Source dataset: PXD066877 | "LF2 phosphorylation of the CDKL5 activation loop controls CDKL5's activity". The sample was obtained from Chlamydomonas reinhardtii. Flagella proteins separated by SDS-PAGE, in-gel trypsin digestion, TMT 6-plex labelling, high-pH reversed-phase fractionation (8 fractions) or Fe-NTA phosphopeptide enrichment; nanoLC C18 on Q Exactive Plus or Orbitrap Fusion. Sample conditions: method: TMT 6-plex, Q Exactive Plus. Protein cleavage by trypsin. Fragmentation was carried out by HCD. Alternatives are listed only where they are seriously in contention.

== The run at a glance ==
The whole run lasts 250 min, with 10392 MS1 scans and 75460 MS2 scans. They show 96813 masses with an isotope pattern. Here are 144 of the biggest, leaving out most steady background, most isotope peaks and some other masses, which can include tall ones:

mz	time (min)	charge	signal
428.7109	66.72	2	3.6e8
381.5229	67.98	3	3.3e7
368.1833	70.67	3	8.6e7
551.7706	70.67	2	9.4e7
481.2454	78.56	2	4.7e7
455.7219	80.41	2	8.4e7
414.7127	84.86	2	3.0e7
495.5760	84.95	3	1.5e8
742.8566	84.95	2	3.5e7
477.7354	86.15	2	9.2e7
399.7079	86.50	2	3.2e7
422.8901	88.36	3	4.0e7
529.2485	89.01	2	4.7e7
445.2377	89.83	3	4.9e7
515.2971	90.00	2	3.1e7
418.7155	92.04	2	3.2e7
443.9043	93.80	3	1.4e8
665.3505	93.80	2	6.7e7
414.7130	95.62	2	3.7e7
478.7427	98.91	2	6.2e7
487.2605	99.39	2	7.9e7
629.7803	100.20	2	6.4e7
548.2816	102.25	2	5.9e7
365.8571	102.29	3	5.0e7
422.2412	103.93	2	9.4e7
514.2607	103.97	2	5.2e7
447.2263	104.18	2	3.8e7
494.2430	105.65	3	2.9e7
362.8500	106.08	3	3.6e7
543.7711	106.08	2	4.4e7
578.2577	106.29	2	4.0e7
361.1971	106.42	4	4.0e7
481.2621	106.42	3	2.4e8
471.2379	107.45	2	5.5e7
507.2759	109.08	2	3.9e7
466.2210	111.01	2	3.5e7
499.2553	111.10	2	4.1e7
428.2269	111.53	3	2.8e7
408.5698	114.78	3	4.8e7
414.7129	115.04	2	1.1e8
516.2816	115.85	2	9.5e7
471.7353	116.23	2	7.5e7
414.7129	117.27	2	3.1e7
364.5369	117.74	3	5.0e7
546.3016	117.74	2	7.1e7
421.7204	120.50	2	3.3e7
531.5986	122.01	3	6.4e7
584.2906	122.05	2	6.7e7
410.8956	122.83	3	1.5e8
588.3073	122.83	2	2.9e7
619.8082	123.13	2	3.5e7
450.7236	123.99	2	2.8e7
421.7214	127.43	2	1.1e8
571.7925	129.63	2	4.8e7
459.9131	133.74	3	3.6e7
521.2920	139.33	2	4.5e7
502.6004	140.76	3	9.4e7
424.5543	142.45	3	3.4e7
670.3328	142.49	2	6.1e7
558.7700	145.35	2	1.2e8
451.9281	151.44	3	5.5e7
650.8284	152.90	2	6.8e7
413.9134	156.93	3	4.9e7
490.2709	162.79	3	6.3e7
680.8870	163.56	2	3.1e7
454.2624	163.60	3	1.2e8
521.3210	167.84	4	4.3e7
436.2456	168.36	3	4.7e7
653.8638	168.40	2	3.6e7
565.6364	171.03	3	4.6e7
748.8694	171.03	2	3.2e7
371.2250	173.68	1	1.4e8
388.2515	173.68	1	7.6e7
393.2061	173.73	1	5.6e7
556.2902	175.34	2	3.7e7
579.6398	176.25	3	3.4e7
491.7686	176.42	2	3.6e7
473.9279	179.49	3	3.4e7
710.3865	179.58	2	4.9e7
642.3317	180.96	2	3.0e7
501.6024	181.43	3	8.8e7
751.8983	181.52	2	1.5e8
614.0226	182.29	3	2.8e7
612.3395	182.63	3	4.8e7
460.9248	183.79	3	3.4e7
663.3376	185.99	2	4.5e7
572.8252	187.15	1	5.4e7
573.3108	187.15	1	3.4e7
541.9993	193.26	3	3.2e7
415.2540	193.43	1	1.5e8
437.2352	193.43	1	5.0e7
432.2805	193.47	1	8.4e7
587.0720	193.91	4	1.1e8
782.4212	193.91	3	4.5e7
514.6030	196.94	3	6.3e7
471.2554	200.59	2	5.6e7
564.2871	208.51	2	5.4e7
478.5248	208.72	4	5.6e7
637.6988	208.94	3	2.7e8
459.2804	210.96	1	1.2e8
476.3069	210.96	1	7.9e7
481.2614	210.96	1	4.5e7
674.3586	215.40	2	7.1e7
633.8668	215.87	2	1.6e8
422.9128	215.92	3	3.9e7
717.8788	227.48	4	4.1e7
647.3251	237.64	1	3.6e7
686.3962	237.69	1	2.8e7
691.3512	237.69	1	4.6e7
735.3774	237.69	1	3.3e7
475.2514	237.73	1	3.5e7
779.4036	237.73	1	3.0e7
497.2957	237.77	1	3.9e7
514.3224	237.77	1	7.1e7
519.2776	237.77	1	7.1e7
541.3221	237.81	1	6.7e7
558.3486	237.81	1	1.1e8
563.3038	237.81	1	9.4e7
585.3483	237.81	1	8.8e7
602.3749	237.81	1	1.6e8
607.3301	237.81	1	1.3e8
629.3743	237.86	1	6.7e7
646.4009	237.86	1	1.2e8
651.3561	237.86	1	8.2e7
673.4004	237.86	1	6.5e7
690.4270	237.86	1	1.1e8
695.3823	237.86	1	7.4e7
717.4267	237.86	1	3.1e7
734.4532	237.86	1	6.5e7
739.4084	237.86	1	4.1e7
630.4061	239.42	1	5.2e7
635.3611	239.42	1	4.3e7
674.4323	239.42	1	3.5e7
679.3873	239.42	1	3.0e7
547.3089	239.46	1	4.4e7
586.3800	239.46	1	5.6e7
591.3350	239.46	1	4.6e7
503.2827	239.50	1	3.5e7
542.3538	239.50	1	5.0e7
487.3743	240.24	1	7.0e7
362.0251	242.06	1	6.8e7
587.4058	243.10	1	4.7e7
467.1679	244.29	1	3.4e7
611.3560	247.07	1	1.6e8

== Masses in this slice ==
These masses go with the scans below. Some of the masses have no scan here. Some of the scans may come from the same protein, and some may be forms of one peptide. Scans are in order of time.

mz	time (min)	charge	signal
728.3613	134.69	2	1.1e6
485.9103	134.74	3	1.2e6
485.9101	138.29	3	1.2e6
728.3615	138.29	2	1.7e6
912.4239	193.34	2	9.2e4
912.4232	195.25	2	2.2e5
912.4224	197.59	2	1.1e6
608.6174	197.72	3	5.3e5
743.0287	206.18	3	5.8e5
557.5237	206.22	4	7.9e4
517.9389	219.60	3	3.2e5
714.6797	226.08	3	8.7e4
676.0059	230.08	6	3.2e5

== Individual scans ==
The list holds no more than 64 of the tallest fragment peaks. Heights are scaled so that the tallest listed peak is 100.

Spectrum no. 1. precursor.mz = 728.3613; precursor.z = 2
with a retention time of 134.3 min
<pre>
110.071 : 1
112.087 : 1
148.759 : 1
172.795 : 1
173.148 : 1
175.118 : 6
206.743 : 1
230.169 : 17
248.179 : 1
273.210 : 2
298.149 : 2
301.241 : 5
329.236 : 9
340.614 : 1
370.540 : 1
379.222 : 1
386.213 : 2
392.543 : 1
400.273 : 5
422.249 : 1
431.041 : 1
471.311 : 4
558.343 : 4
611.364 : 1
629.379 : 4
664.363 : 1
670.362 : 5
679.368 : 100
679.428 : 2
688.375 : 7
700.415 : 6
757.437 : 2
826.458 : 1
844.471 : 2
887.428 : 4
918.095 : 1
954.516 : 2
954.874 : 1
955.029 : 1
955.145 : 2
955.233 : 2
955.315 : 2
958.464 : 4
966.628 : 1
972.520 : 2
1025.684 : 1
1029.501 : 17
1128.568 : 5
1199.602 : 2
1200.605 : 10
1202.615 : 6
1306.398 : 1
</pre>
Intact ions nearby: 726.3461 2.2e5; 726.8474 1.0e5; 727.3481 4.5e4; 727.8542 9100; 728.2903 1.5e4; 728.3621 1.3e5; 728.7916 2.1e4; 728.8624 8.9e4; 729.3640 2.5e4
Proposed sequence: [TMT6plex]-VAASAAGSQAAS[Phospho]R
Match confidence: firm
Runners-up: nothing close
Source protein: Uncharacterized protein (CHLRE_01g019900v5, A0A2K3E5Z8)
Peak assignments: precursor-H3PO4++ = 679.368; intact tag = 230.169; y12-H3PO4 = 1029.501; b1 = 329.236; b6 = 700.415; y1 = 175.118; b2 = 400.273; a1 = 301.241; b5 = 629.379; b3 = 471.311; y10-H3PO4 = 887.428; y11-H3PO4 = 958.464; b4 = 558.343; b8 = 844.471; b9-H2O = 954.516; b9 = 972.520; b7 = 757.437; y4-H3PO4 = 386.213; b5-H2O = 611.364; immonium R-NH3 = 112.087; b8-H2O = 826.458

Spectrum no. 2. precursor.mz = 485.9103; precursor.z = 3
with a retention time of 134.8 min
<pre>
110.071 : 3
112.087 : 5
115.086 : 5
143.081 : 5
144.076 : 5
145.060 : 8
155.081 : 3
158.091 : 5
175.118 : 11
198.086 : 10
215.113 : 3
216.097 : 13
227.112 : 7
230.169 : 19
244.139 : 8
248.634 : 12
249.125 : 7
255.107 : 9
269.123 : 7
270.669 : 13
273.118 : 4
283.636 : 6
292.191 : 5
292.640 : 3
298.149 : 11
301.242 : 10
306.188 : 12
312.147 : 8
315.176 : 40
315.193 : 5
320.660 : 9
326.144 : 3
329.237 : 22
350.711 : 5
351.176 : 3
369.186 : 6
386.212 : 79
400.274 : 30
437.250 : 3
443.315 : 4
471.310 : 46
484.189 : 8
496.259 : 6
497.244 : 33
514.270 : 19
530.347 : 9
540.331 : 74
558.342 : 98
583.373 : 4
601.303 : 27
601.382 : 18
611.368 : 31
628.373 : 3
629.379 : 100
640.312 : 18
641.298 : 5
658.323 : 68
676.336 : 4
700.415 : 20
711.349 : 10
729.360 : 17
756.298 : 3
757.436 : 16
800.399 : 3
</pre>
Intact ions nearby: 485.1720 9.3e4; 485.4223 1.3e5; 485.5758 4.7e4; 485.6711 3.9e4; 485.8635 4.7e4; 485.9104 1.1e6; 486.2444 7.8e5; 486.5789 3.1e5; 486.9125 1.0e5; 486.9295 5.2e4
The same neutral mass as scan 1, at another charge. The peaks in common include that scan's b1, b2, b3, b4, b5, b6, b7 and y1.
Proposed sequence: [TMT6plex]-VAASAAGSQAAS[Phospho]R
Match confidence: firm
Runners-up: nothing close
Source protein: Uncharacterized protein (CHLRE_01g019900v5, A0A2K3E5Z8)
Peak assignments: b5 = 629.379; b4 = 558.342; y4-H3PO4 = 386.212; b4-H2O = 540.331; y7-H3PO4 = 658.323; b3 = 471.310; y3-H3PO4 = 315.176; b5-H2O = 611.368; b2 = 400.274; y6-H3PO4 = 601.303; b1 = 329.237; b6 = 700.415; intact tag = 230.169; y5-H3PO4 = 514.270; a5 = 601.382; y8-H3PO4 = 729.360; b7 = 757.436; internal-SQ = 216.097; y1 = 175.118; a1 = 301.242; internal-SQ-H2O = 198.086; internal-GSQ-H2O = 255.107; a4 = 530.347; internal-GS = 145.060; y2-H3PO4 = 244.139; y4 = 484.189; internal-AA-CO = 115.086; immonium R-NH3 = 112.087; y1-NH3 = 158.091; internal-AA = 143.081; a3 = 443.315; internal-GSQ = 273.118; y9-H3PO4 = 800.399; y7 = 756.298

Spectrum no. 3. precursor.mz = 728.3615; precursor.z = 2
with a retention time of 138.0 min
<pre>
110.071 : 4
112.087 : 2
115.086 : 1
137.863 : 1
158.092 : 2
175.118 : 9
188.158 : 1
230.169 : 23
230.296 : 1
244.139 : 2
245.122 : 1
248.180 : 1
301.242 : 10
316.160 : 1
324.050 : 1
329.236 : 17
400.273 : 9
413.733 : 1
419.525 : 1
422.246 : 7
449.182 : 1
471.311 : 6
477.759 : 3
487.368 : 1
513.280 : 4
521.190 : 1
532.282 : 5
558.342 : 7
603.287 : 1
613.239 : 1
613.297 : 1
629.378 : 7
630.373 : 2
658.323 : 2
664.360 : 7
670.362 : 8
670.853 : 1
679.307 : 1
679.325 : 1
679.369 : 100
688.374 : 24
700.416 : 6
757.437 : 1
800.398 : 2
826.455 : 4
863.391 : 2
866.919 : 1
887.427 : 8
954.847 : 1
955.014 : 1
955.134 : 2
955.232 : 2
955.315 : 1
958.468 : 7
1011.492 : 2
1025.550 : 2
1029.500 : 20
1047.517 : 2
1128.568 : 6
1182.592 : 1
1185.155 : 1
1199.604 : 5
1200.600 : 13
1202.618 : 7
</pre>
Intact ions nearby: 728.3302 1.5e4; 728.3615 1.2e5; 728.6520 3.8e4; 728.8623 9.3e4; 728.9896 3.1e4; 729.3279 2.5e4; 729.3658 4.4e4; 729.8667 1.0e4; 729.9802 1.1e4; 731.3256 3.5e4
Same precursor as scan 1, but 4 min later. A modification may sit on another residue here, which would move the fragments between the two sites. The peaks in common include scan 1's b1, b2, b3, b4, b5, b6, b7 and y1.
Proposed sequence: [TMT6plex]-VAASAAGS[Phospho]QAASR
Match confidence: firm
Runners-up: nothing close
Source protein: Uncharacterized protein (CHLRE_01g019900v5, A0A2K3E5Z8)
Peak assignments: precursor-H3PO4++ = 679.369; intact tag = 230.169; y12-H3PO4 = 1029.500; b1 = 329.236; a1 = 301.242; b2 = 400.273; y1 = 175.118; y10-H3PO4 = 887.427; y11-H3PO4 = 958.468; b5 = 629.378; b4 = 558.342; b6 = 700.416; b3 = 471.311; y5 = 532.282; b8-H3PO4 = 826.455; immonium R-NH3 = 112.087; y7-H3PO4 = 658.323; y9-H3PO4 = 800.398; b10-H3PO4 = 1025.550; y2-H2O = 244.139; y1-NH3 = 158.092; y2-NH3 = 245.122; b7 = 757.437; y3-NH3 = 316.160

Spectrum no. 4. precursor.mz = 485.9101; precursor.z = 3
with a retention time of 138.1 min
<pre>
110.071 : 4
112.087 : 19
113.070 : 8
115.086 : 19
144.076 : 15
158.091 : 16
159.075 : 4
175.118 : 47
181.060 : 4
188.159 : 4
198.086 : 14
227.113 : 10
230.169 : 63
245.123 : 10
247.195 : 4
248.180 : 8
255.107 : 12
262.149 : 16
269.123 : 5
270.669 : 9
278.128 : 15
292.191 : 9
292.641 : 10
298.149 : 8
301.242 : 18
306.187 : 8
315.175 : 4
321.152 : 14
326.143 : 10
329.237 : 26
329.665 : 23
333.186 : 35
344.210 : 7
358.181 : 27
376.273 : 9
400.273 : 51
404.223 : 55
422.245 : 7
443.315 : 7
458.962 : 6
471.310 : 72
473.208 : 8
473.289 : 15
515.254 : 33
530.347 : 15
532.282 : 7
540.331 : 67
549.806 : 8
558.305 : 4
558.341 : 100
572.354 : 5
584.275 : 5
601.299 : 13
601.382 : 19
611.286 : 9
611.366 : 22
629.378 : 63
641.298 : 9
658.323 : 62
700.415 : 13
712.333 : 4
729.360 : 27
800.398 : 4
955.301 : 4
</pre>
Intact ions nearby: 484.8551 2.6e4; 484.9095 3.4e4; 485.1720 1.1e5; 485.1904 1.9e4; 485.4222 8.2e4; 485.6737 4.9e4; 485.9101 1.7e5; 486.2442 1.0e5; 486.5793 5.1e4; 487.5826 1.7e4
Same neutral mass as scan 3, in a different charge state and at about the same time. Recurring here: that scan's b1, b2, b3, b4, b5, b6, y1 and y5.
Proposed sequence: [TMT6plex]-VAASAAGS[Phospho]QAASR
Match confidence: firm
Runners-up: nothing close
Source protein: Uncharacterized protein (CHLRE_01g019900v5, A0A2K3E5Z8)
Peak assignments: b4 = 558.341; b3 = 471.310; b4-H2O = 540.331; intact tag = 230.169; b5 = 629.378; y7-H3PO4 = 658.323; y4 = 404.223; b2 = 400.273; y1 = 175.118; y3 = 333.186; y5-NH3 = 515.254; y8-H3PO4 = 729.360; b1 = 329.237; y7-H3PO4++ = 329.665; b5-H2O = 611.366; immonium R-NH3 = 112.087; a5 = 601.382; a1 = 301.242; y1-NH3 = 158.091; y2 = 262.149; a4 = 530.347; y6-H3PO4 = 601.299; b6 = 700.415; y2-NH3 = 245.123; a3 = 443.315; y5 = 532.282; internal-AS = 159.075; y9-H3PO4 = 800.398; y3-H2O = 315.175

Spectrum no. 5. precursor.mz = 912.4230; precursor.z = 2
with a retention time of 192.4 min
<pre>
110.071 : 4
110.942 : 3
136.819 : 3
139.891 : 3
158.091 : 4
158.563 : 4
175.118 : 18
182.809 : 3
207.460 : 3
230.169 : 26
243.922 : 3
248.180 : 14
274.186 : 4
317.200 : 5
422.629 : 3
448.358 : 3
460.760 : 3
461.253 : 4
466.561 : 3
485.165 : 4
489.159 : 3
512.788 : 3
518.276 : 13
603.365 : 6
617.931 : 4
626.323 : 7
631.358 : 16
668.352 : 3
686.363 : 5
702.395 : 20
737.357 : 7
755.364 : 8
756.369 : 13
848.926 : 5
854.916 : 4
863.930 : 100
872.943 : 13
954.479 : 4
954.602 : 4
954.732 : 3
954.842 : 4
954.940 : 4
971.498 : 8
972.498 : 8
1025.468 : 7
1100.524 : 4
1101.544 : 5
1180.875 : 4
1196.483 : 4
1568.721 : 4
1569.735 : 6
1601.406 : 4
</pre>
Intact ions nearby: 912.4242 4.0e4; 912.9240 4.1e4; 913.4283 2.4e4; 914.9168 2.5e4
Proposed sequence: [TMT6plex]-SGSGLAPGDEPS[Phospho]GEVR
Match confidence: firm
Runners-up: nothing close
Source protein: Uncharacterized protein (CHLRE_01g019900v5, A0A2K3E5Z8)
Peak assignments: intact tag = 230.169; b6 = 702.395; y1 = 175.118; b5 = 631.358; b4 = 518.276; b9 iso1 = 972.498; b9 = 971.498; y7-H3PO4 = 755.364; y6-H3PO4 = 626.323; a5 = 603.365; b1 = 317.200; y1-NH3 = 158.091; y2 = 274.186; b3 = 461.253

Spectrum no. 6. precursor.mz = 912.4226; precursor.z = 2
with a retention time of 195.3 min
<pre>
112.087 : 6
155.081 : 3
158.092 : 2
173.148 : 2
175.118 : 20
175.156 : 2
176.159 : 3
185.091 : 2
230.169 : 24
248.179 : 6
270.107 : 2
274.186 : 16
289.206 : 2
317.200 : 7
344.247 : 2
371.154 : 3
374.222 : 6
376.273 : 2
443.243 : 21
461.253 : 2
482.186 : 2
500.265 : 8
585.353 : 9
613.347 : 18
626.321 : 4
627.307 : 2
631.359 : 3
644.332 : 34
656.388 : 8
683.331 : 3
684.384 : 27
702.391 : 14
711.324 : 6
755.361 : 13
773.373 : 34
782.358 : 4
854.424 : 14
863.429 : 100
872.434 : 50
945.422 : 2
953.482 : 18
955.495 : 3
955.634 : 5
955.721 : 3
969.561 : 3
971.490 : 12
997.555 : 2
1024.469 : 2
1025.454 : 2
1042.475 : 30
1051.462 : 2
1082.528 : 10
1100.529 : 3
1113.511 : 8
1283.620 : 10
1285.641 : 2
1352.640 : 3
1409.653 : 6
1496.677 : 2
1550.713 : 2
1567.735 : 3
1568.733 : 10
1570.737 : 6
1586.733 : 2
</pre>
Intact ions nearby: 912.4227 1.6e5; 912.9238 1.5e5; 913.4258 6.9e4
The same precursor as scan 5, but 3 min later. A modification may sit on another residue here, which would move the fragments between the two sites. The peaks in common include that scan's b1, y1 and y2.
Proposed sequence: [TMT6plex]-SGS[Phospho]GLAPGDEPSGEVR
Match confidence: firm
Runners-up: nothing close
Source protein: Uncharacterized protein (CHLRE_01g019900v5, A0A2K3E5Z8)
Peak assignments: precursor-H3PO4++ = 863.429; y7 = 773.373; y6 = 644.332; y10 = 1042.475; b6-H3PO4 = 684.384; intact tag = 230.169; b3-H3PO4 = 443.243; y1 = 175.118; b5-H3PO4 = 613.347; b9-H3PO4 = 953.482; y2 = 274.186; y7-H2O = 755.361; y13 = 1283.620; b10-H3PO4 = 1082.528; b4-H3PO4 = 500.265; y11 = 1113.511; b1 = 317.200; b2 = 374.222; y15-H3PO4 = 1409.653; b5 = 711.324; immonium R-NH3 = 112.087; b6 = 782.358; y6-H2O = 626.321; y14-H3PO4 = 1352.640; internal-EPSG = 371.154; internal-PG = 155.081; a5 = 683.331; internal-PGD = 270.107; y6-NH3 = 627.307; y10-H2O = 1024.469; y10-NH3 = 1025.454; internal-PS = 185.091; a1 = 289.206; b9 = 1051.462; y1-NH3 = 158.092; y9 = 945.422

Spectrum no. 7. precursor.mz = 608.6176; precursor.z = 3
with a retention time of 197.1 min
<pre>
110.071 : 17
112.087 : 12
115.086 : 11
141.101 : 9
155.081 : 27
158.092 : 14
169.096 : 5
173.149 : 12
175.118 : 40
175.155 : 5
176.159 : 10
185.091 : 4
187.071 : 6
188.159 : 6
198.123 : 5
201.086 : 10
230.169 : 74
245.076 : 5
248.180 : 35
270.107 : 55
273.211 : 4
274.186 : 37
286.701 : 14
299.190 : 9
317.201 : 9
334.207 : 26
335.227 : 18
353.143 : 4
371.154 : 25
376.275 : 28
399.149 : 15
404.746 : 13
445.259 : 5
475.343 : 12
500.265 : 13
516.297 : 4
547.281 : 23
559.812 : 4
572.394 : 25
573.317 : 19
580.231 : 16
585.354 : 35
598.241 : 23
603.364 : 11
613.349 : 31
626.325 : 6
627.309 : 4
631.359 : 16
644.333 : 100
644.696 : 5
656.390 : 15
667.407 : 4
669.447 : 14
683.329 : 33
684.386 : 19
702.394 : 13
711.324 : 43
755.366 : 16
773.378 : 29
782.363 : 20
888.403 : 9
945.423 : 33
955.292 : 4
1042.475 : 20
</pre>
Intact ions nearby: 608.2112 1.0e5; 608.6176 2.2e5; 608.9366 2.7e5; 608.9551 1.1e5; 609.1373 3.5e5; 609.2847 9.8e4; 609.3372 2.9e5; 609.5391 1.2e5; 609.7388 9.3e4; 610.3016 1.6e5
The same neutral mass as scan 6, at another charge, but 2 min later. The peaks in common include that scan's b5, b6, y1, y2, y6, y7, y9 and y10.
Proposed sequence: [TMT6plex]-SGS[Phospho]GLAPGDEPSGEVR
Match confidence: good
Runners-up: [TMT6plex]-S[Phospho]GSGLAPGDEPSGEVR (speculative)
These differ only in where the modification sits.
Source protein: Uncharacterized protein (CHLRE_01g019900v5, A0A2K3E5Z8)
Peak assignments under the best match: y6 = 644.333; intact tag = 230.169; internal-PGD = 270.107; b5 = 711.324; y1 = 175.118; y2 = 274.186; y9 = 945.423; a5 = 683.329; b5-H3PO4 = 613.349; y7 = 773.378; internal-PG = 155.081; internal-EPSG = 371.154; b4 = 598.241; y5 = 547.281; y10 = 1042.475; b6 = 782.363; b6-H3PO4 = 684.386; y7-H2O = 755.366; b4-H2O = 580.231; internal-PGDE = 399.149; y1-NH3 = 158.092; b4-H3PO4 = 500.265; immonium R-NH3 = 112.087; y8 = 888.403; internal-AP-CO = 141.101; b1 = 317.201; y6-H2O = 626.325; internal-GE = 187.071; internal-DE = 245.076; internal-AP = 169.096; y6-NH3 = 627.309; internal-PS = 185.091

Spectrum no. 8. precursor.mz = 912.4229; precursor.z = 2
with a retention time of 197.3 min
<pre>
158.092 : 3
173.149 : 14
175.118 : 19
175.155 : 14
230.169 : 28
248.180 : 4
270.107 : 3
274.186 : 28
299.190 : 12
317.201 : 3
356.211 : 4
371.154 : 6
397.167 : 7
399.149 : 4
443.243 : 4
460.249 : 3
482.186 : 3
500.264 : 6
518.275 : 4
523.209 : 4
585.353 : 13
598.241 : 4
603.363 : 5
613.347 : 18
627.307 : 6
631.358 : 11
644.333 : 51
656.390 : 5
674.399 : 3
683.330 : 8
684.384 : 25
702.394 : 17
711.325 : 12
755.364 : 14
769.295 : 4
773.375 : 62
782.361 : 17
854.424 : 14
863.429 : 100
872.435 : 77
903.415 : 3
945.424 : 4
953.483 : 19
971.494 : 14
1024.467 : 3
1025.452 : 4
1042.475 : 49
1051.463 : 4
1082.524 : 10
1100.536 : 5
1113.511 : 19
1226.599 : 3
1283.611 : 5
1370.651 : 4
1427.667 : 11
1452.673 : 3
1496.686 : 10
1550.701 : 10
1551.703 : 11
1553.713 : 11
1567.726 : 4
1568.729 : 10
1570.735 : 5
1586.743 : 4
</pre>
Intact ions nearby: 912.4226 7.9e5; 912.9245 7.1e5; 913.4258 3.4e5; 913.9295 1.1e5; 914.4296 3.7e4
Same neutral mass as scan 7, in a different charge state and at about the same time. A modification may sit on another residue here, which would move the fragments between the two sites. The peaks in common include that scan's b5, b6, y1, y2, y6, y7, y9 and y10.
Proposed sequence: [TMT6plex]-S[Phospho]GSGLAPGDEPSGEVR
Match confidence: firm
Runners-up: nothing close
Source protein: Uncharacterized protein (CHLRE_01g019900v5, A0A2K3E5Z8)
Peak assignments: precursor-H3PO4++ = 863.429; y7 = 773.375; y6 = 644.333; y10 = 1042.475; y2 = 274.186; intact tag = 230.169; b6-H3PO4 = 684.384; y1 = 175.118; b9-H3PO4 = 953.483; y11 = 1113.511; b5-H3PO4 = 613.347; b6 = 782.361; y7-H2O = 755.364; b5 = 711.325; y15 = 1427.667; b10-H3PO4 = 1082.524; a5 = 683.330; b1 = 397.167; y6-NH3 = 627.307; internal-EPSG = 371.154; b4-H3PO4 = 500.264; y13 = 1283.611; b3-H2O = 523.209; y10-NH3 = 1025.452; internal-PGDE = 399.149; b2-H3PO4 = 356.211; b9 = 1051.463; b4 = 598.241; b3-H3PO4 = 443.243; y9 = 945.424; y14 = 1370.651; y4 = 460.249; b14-H3PO4 = 1452.673; internal-PGD = 270.107; y1-NH3 = 158.092; y12 = 1226.599; y10-H2O = 1024.467; precursor-H2O++ = 903.415

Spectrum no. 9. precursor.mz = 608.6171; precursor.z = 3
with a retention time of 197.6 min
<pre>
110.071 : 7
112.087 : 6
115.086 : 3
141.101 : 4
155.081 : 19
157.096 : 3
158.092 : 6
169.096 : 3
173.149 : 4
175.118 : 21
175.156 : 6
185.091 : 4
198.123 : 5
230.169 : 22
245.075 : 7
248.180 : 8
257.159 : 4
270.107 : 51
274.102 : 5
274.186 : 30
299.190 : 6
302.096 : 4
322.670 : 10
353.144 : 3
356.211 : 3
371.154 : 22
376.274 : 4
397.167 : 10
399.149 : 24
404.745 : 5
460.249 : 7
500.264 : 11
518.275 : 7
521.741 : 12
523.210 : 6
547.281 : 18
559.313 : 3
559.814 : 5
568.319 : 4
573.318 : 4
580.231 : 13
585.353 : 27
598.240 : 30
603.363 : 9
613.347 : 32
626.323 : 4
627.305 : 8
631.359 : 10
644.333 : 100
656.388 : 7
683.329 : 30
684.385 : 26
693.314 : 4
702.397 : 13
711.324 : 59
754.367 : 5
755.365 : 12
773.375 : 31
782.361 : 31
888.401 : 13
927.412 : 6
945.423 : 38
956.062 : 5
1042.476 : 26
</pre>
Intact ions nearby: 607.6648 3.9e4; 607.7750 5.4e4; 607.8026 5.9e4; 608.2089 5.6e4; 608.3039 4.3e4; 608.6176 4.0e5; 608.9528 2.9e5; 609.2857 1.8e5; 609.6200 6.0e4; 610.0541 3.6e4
Same neutral mass as scan 6, at another charge, but 2 min later. A modification may sit on another residue here, which would move the fragments between the two sites. Recurring here: scan 6's b5, b6, y1, y2, y6, y7, y9 and y10.
Proposed sequence: [TMT6plex]-S[Phospho]GSGLAPGDEPSGEVR
Match confidence: firm
Runners-up: nothing close
Source protein: Uncharacterized protein (CHLRE_01g019900v5, A0A2K3E5Z8)
Peak assignments: y6 = 644.333; b5 = 711.324; internal-PGD = 270.107; y9 = 945.423; b5-H3PO4 = 613.347; b6 = 782.361; y7 = 773.375; a5 = 683.329; y2 = 274.186; b4 = 598.240; b6-H3PO4 = 684.385; y10 = 1042.476; internal-PGDE = 399.149; intact tag = 230.169; internal-EPSG = 371.154; y1 = 175.118; internal-PG = 155.081; y5 = 547.281; y8 = 888.401; b4-H2O = 580.231; y7-H2O = 755.365; y10++ = 521.741; b4-H3PO4 = 500.264; y6++ = 322.670; b1 = 397.167; y6-NH3 = 627.305; y4 = 460.249; internal-DE = 245.075; immonium R-NH3 = 112.087; b3-H2O = 523.210; y9-H2O = 927.412; y1-NH3 = 158.092; internal-SGE = 274.102; a6 = 754.367; y6-H2O = 626.323; b5-H2O = 693.314; internal-PS = 185.091; internal-AP-CO = 141.101; y2-NH3 = 257.159; internal-GDE = 302.096; b2-H3PO4 = 356.211; internal-AP = 169.096; internal-PS-CO = 157.096

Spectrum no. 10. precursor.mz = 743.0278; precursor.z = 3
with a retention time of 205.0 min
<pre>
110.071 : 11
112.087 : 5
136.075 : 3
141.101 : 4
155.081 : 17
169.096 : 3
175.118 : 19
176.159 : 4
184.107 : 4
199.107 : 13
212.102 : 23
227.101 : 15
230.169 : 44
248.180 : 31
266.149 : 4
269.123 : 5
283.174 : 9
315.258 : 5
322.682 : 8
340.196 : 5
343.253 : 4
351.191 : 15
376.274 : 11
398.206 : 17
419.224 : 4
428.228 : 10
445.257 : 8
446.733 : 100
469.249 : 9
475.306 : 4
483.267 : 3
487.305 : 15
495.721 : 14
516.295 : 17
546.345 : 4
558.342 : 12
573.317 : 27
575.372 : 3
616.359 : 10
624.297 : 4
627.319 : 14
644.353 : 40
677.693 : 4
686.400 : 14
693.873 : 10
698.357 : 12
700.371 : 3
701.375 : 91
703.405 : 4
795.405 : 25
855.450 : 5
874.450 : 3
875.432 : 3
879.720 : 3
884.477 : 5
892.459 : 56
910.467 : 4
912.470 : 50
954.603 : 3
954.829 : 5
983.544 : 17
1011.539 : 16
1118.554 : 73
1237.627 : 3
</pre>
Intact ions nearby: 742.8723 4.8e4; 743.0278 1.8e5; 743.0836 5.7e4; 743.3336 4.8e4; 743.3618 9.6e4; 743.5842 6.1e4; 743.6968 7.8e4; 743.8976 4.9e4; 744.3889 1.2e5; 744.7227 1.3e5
Proposed sequence: [TMT6plex]-SAGAGAGPGGVPEPPASAGPAS[Phospho]R
Match confidence: tentative
Runners-up: [TMT6plex]-SAGAGAGPGGVPEPPAS[Phospho]AGPASR (tentative)
These differ only in where the modification sits.
Source protein: Uncharacterized protein (CHLRE_01g019900v5, A0A2K3E5Z8)
Peak assignments under the best match: y10-H3PO4++ = 446.733; b7 = 701.375; y12-H3PO4 = 1118.554; y10-H3PO4 = 892.459; b10 = 912.470; intact tag = 230.169; b6 = 644.353; b5 = 573.317; y9-H3PO4 = 795.405; internal-GPG = 212.102; y1 = 175.118; y9-H3PO4++ = 398.206; b4 = 516.295; a11 = 983.544; internal-GP = 155.081; b11 = 1011.539; internal-PE = 227.101; y10++ = 495.721; y7-H3PO4 = 627.319; internal-PE-CO = 199.107; y8-H3PO4 = 698.357; a6 = 616.359; y5-H3PO4 = 469.249; b3 = 445.257; immonium R-NH3 = 112.087; b9 = 855.450; internal-GPGG = 269.123; a10 = 884.477; internal-PA-CO = 141.101; internal-PPA = 266.149; b13 = 1237.627; internal-PA = 169.096

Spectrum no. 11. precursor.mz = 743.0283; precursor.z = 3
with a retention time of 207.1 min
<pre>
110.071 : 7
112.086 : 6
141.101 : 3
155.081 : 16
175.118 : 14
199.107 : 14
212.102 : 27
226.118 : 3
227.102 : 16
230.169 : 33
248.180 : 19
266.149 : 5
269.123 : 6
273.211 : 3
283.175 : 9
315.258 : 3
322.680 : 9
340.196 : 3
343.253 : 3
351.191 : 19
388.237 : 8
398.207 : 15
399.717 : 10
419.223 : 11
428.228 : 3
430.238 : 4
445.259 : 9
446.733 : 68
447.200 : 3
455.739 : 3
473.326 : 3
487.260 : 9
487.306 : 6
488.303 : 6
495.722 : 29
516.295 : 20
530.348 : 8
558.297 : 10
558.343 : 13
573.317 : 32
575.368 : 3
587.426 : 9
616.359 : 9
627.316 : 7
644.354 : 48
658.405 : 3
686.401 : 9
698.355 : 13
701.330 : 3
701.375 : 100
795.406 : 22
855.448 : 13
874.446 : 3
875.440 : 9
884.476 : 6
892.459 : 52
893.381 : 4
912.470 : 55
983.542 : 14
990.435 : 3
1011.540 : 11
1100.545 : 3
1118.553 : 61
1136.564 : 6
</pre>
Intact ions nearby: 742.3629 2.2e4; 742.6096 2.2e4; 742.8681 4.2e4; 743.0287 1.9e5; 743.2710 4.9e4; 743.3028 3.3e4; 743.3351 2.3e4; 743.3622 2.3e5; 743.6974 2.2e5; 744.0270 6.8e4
Proposed sequence: [TMT6plex]-SAGAGAGPGGVPEPPAS[Phospho]AGPASR
Match confidence: firm
Runners-up: nothing close
Source protein: Uncharacterized protein (CHLRE_01g019900v5, A0A2K3E5Z8)
Peak assignments: b7 = 701.375; y10-H3PO4++ = 446.733; y12-H3PO4 = 1118.553; b10 = 912.470; y10-H3PO4 = 892.459; b6 = 644.354; intact tag = 230.169; b5 = 573.317; y10++ = 495.722; internal-GPG = 212.102; y9-H3PO4 = 795.406; b4 = 516.295; internal-GP = 155.081; internal-PE = 227.102; y9-H3PO4++ = 398.207; internal-PE-CO = 199.107; a11 = 983.542; y1 = 175.118; b9 = 855.448; y8-H3PO4 = 698.355; b11 = 1011.540; y6 = 558.297; a6 = 616.359; b3 = 445.259; y5 = 487.260; b2 = 388.237; y7-H3PO4 = 627.316; internal-GPGG = 269.123; a10 = 884.476; immonium R-NH3 = 112.086; a4 = 488.303; internal-PPA = 266.149; y9 = 893.381; y4 = 430.238; internal-AGP = 226.118; y10 = 990.435; y9++ = 447.200

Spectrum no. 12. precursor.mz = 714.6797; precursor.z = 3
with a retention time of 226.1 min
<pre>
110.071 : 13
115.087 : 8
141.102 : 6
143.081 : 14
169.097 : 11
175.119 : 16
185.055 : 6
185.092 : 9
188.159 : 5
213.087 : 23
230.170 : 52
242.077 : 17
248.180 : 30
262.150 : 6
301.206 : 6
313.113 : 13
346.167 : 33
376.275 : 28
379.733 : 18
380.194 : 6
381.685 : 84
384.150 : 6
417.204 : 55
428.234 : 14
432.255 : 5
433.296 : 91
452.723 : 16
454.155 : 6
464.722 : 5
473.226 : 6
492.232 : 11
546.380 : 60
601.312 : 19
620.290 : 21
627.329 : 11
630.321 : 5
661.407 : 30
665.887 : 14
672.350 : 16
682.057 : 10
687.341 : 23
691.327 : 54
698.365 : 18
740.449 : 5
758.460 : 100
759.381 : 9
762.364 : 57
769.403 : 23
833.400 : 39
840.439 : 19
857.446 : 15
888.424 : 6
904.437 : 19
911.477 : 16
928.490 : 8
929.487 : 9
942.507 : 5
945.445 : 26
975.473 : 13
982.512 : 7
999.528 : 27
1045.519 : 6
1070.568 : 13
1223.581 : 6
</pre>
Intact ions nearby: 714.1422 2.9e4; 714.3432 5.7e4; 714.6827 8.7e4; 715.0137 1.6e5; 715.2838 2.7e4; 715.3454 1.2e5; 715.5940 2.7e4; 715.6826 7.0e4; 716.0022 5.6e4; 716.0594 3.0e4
Proposed sequence: [TMT6plex]-AGQDASEGVAAGLGS[Phospho]EAVSR with an M+1 precursor
Match confidence: good
Runners-up: nothing close
Source protein: Uncharacterized protein (CHLRE_01g019900v5, A0A2K3E5Z8)
Peak assignments: intact tag = 230.170; y11-H3PO4 = 999.528; b8 = 945.445; y7-H3PO4 = 687.341; b4 = 601.312; b5 = 672.350; y1 = 175.119; y9-H3PO4 = 857.446; b6 = 759.381; y10-H3PO4 iso1 = 929.487; y10-H3PO4 = 928.490; b7 = 888.424; y2 = 262.150; b1 = 301.206; y4 = 432.255; y6-H3PO4 = 630.321

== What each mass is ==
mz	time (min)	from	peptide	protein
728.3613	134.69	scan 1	[TMT6plex]-VAASAAGSQAAS[Phospho]R	Uncharacterized protein (A0A2K3E5Z8)
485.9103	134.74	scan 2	[TMT6plex]-VAASAAGSQAAS[Phospho]R	Uncharacterized protein (A0A2K3E5Z8)
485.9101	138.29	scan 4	[TMT6plex]-VAASAAGS[Phospho]QAASR	Uncharacterized protein (A0A2K3E5Z8)
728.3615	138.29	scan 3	[TMT6plex]-VAASAAGS[Phospho]QAASR	Uncharacterized protein (A0A2K3E5Z8)
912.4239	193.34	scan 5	[TMT6plex]-SGSGLAPGDEPS[Phospho]GEVR	Uncharacterized protein (A0A2K3E5Z8)
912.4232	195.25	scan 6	[TMT6plex]-SGS[Phospho]GLAPGDEPSGEVR	Uncharacterized protein (A0A2K3E5Z8)
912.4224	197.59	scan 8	[TMT6plex]-S[Phospho]GSGLAPGDEPSGEVR	Uncharacterized protein (A0A2K3E5Z8)
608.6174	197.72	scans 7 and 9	[TMT6plex]-S[Phospho]GSGLAPGDEPSGEVR	Uncharacterized protein (A0A2K3E5Z8)
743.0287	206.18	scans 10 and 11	[TMT6plex]-SAGAGAGPGGVPEPPAS[Phospho]AGPASR	Uncharacterized protein (A0A2K3E5Z8)
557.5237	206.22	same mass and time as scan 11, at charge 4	[TMT6plex]-SAGAGAGPGGVPEPPAS[Phospho]AGPASR	Uncharacterized protein (A0A2K3E5Z8)
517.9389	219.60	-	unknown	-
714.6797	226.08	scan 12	[TMT6plex]-AGQDASEGVAAGLGS[Phospho]EAVSR with an M+1 precursor	Uncharacterized protein (A0A2K3E5Z8)
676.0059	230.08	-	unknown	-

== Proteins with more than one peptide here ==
- Scans 1, 2, 3, 4, 5, 6, 7, 8, 9, 10, 11 and 12: 4 peptides of Uncharacterized protein (CHLRE_01g019900v5, A0A2K3E5Z8). These scans cover residues 219-238, 244-266 and 272-300 of its 799 residues.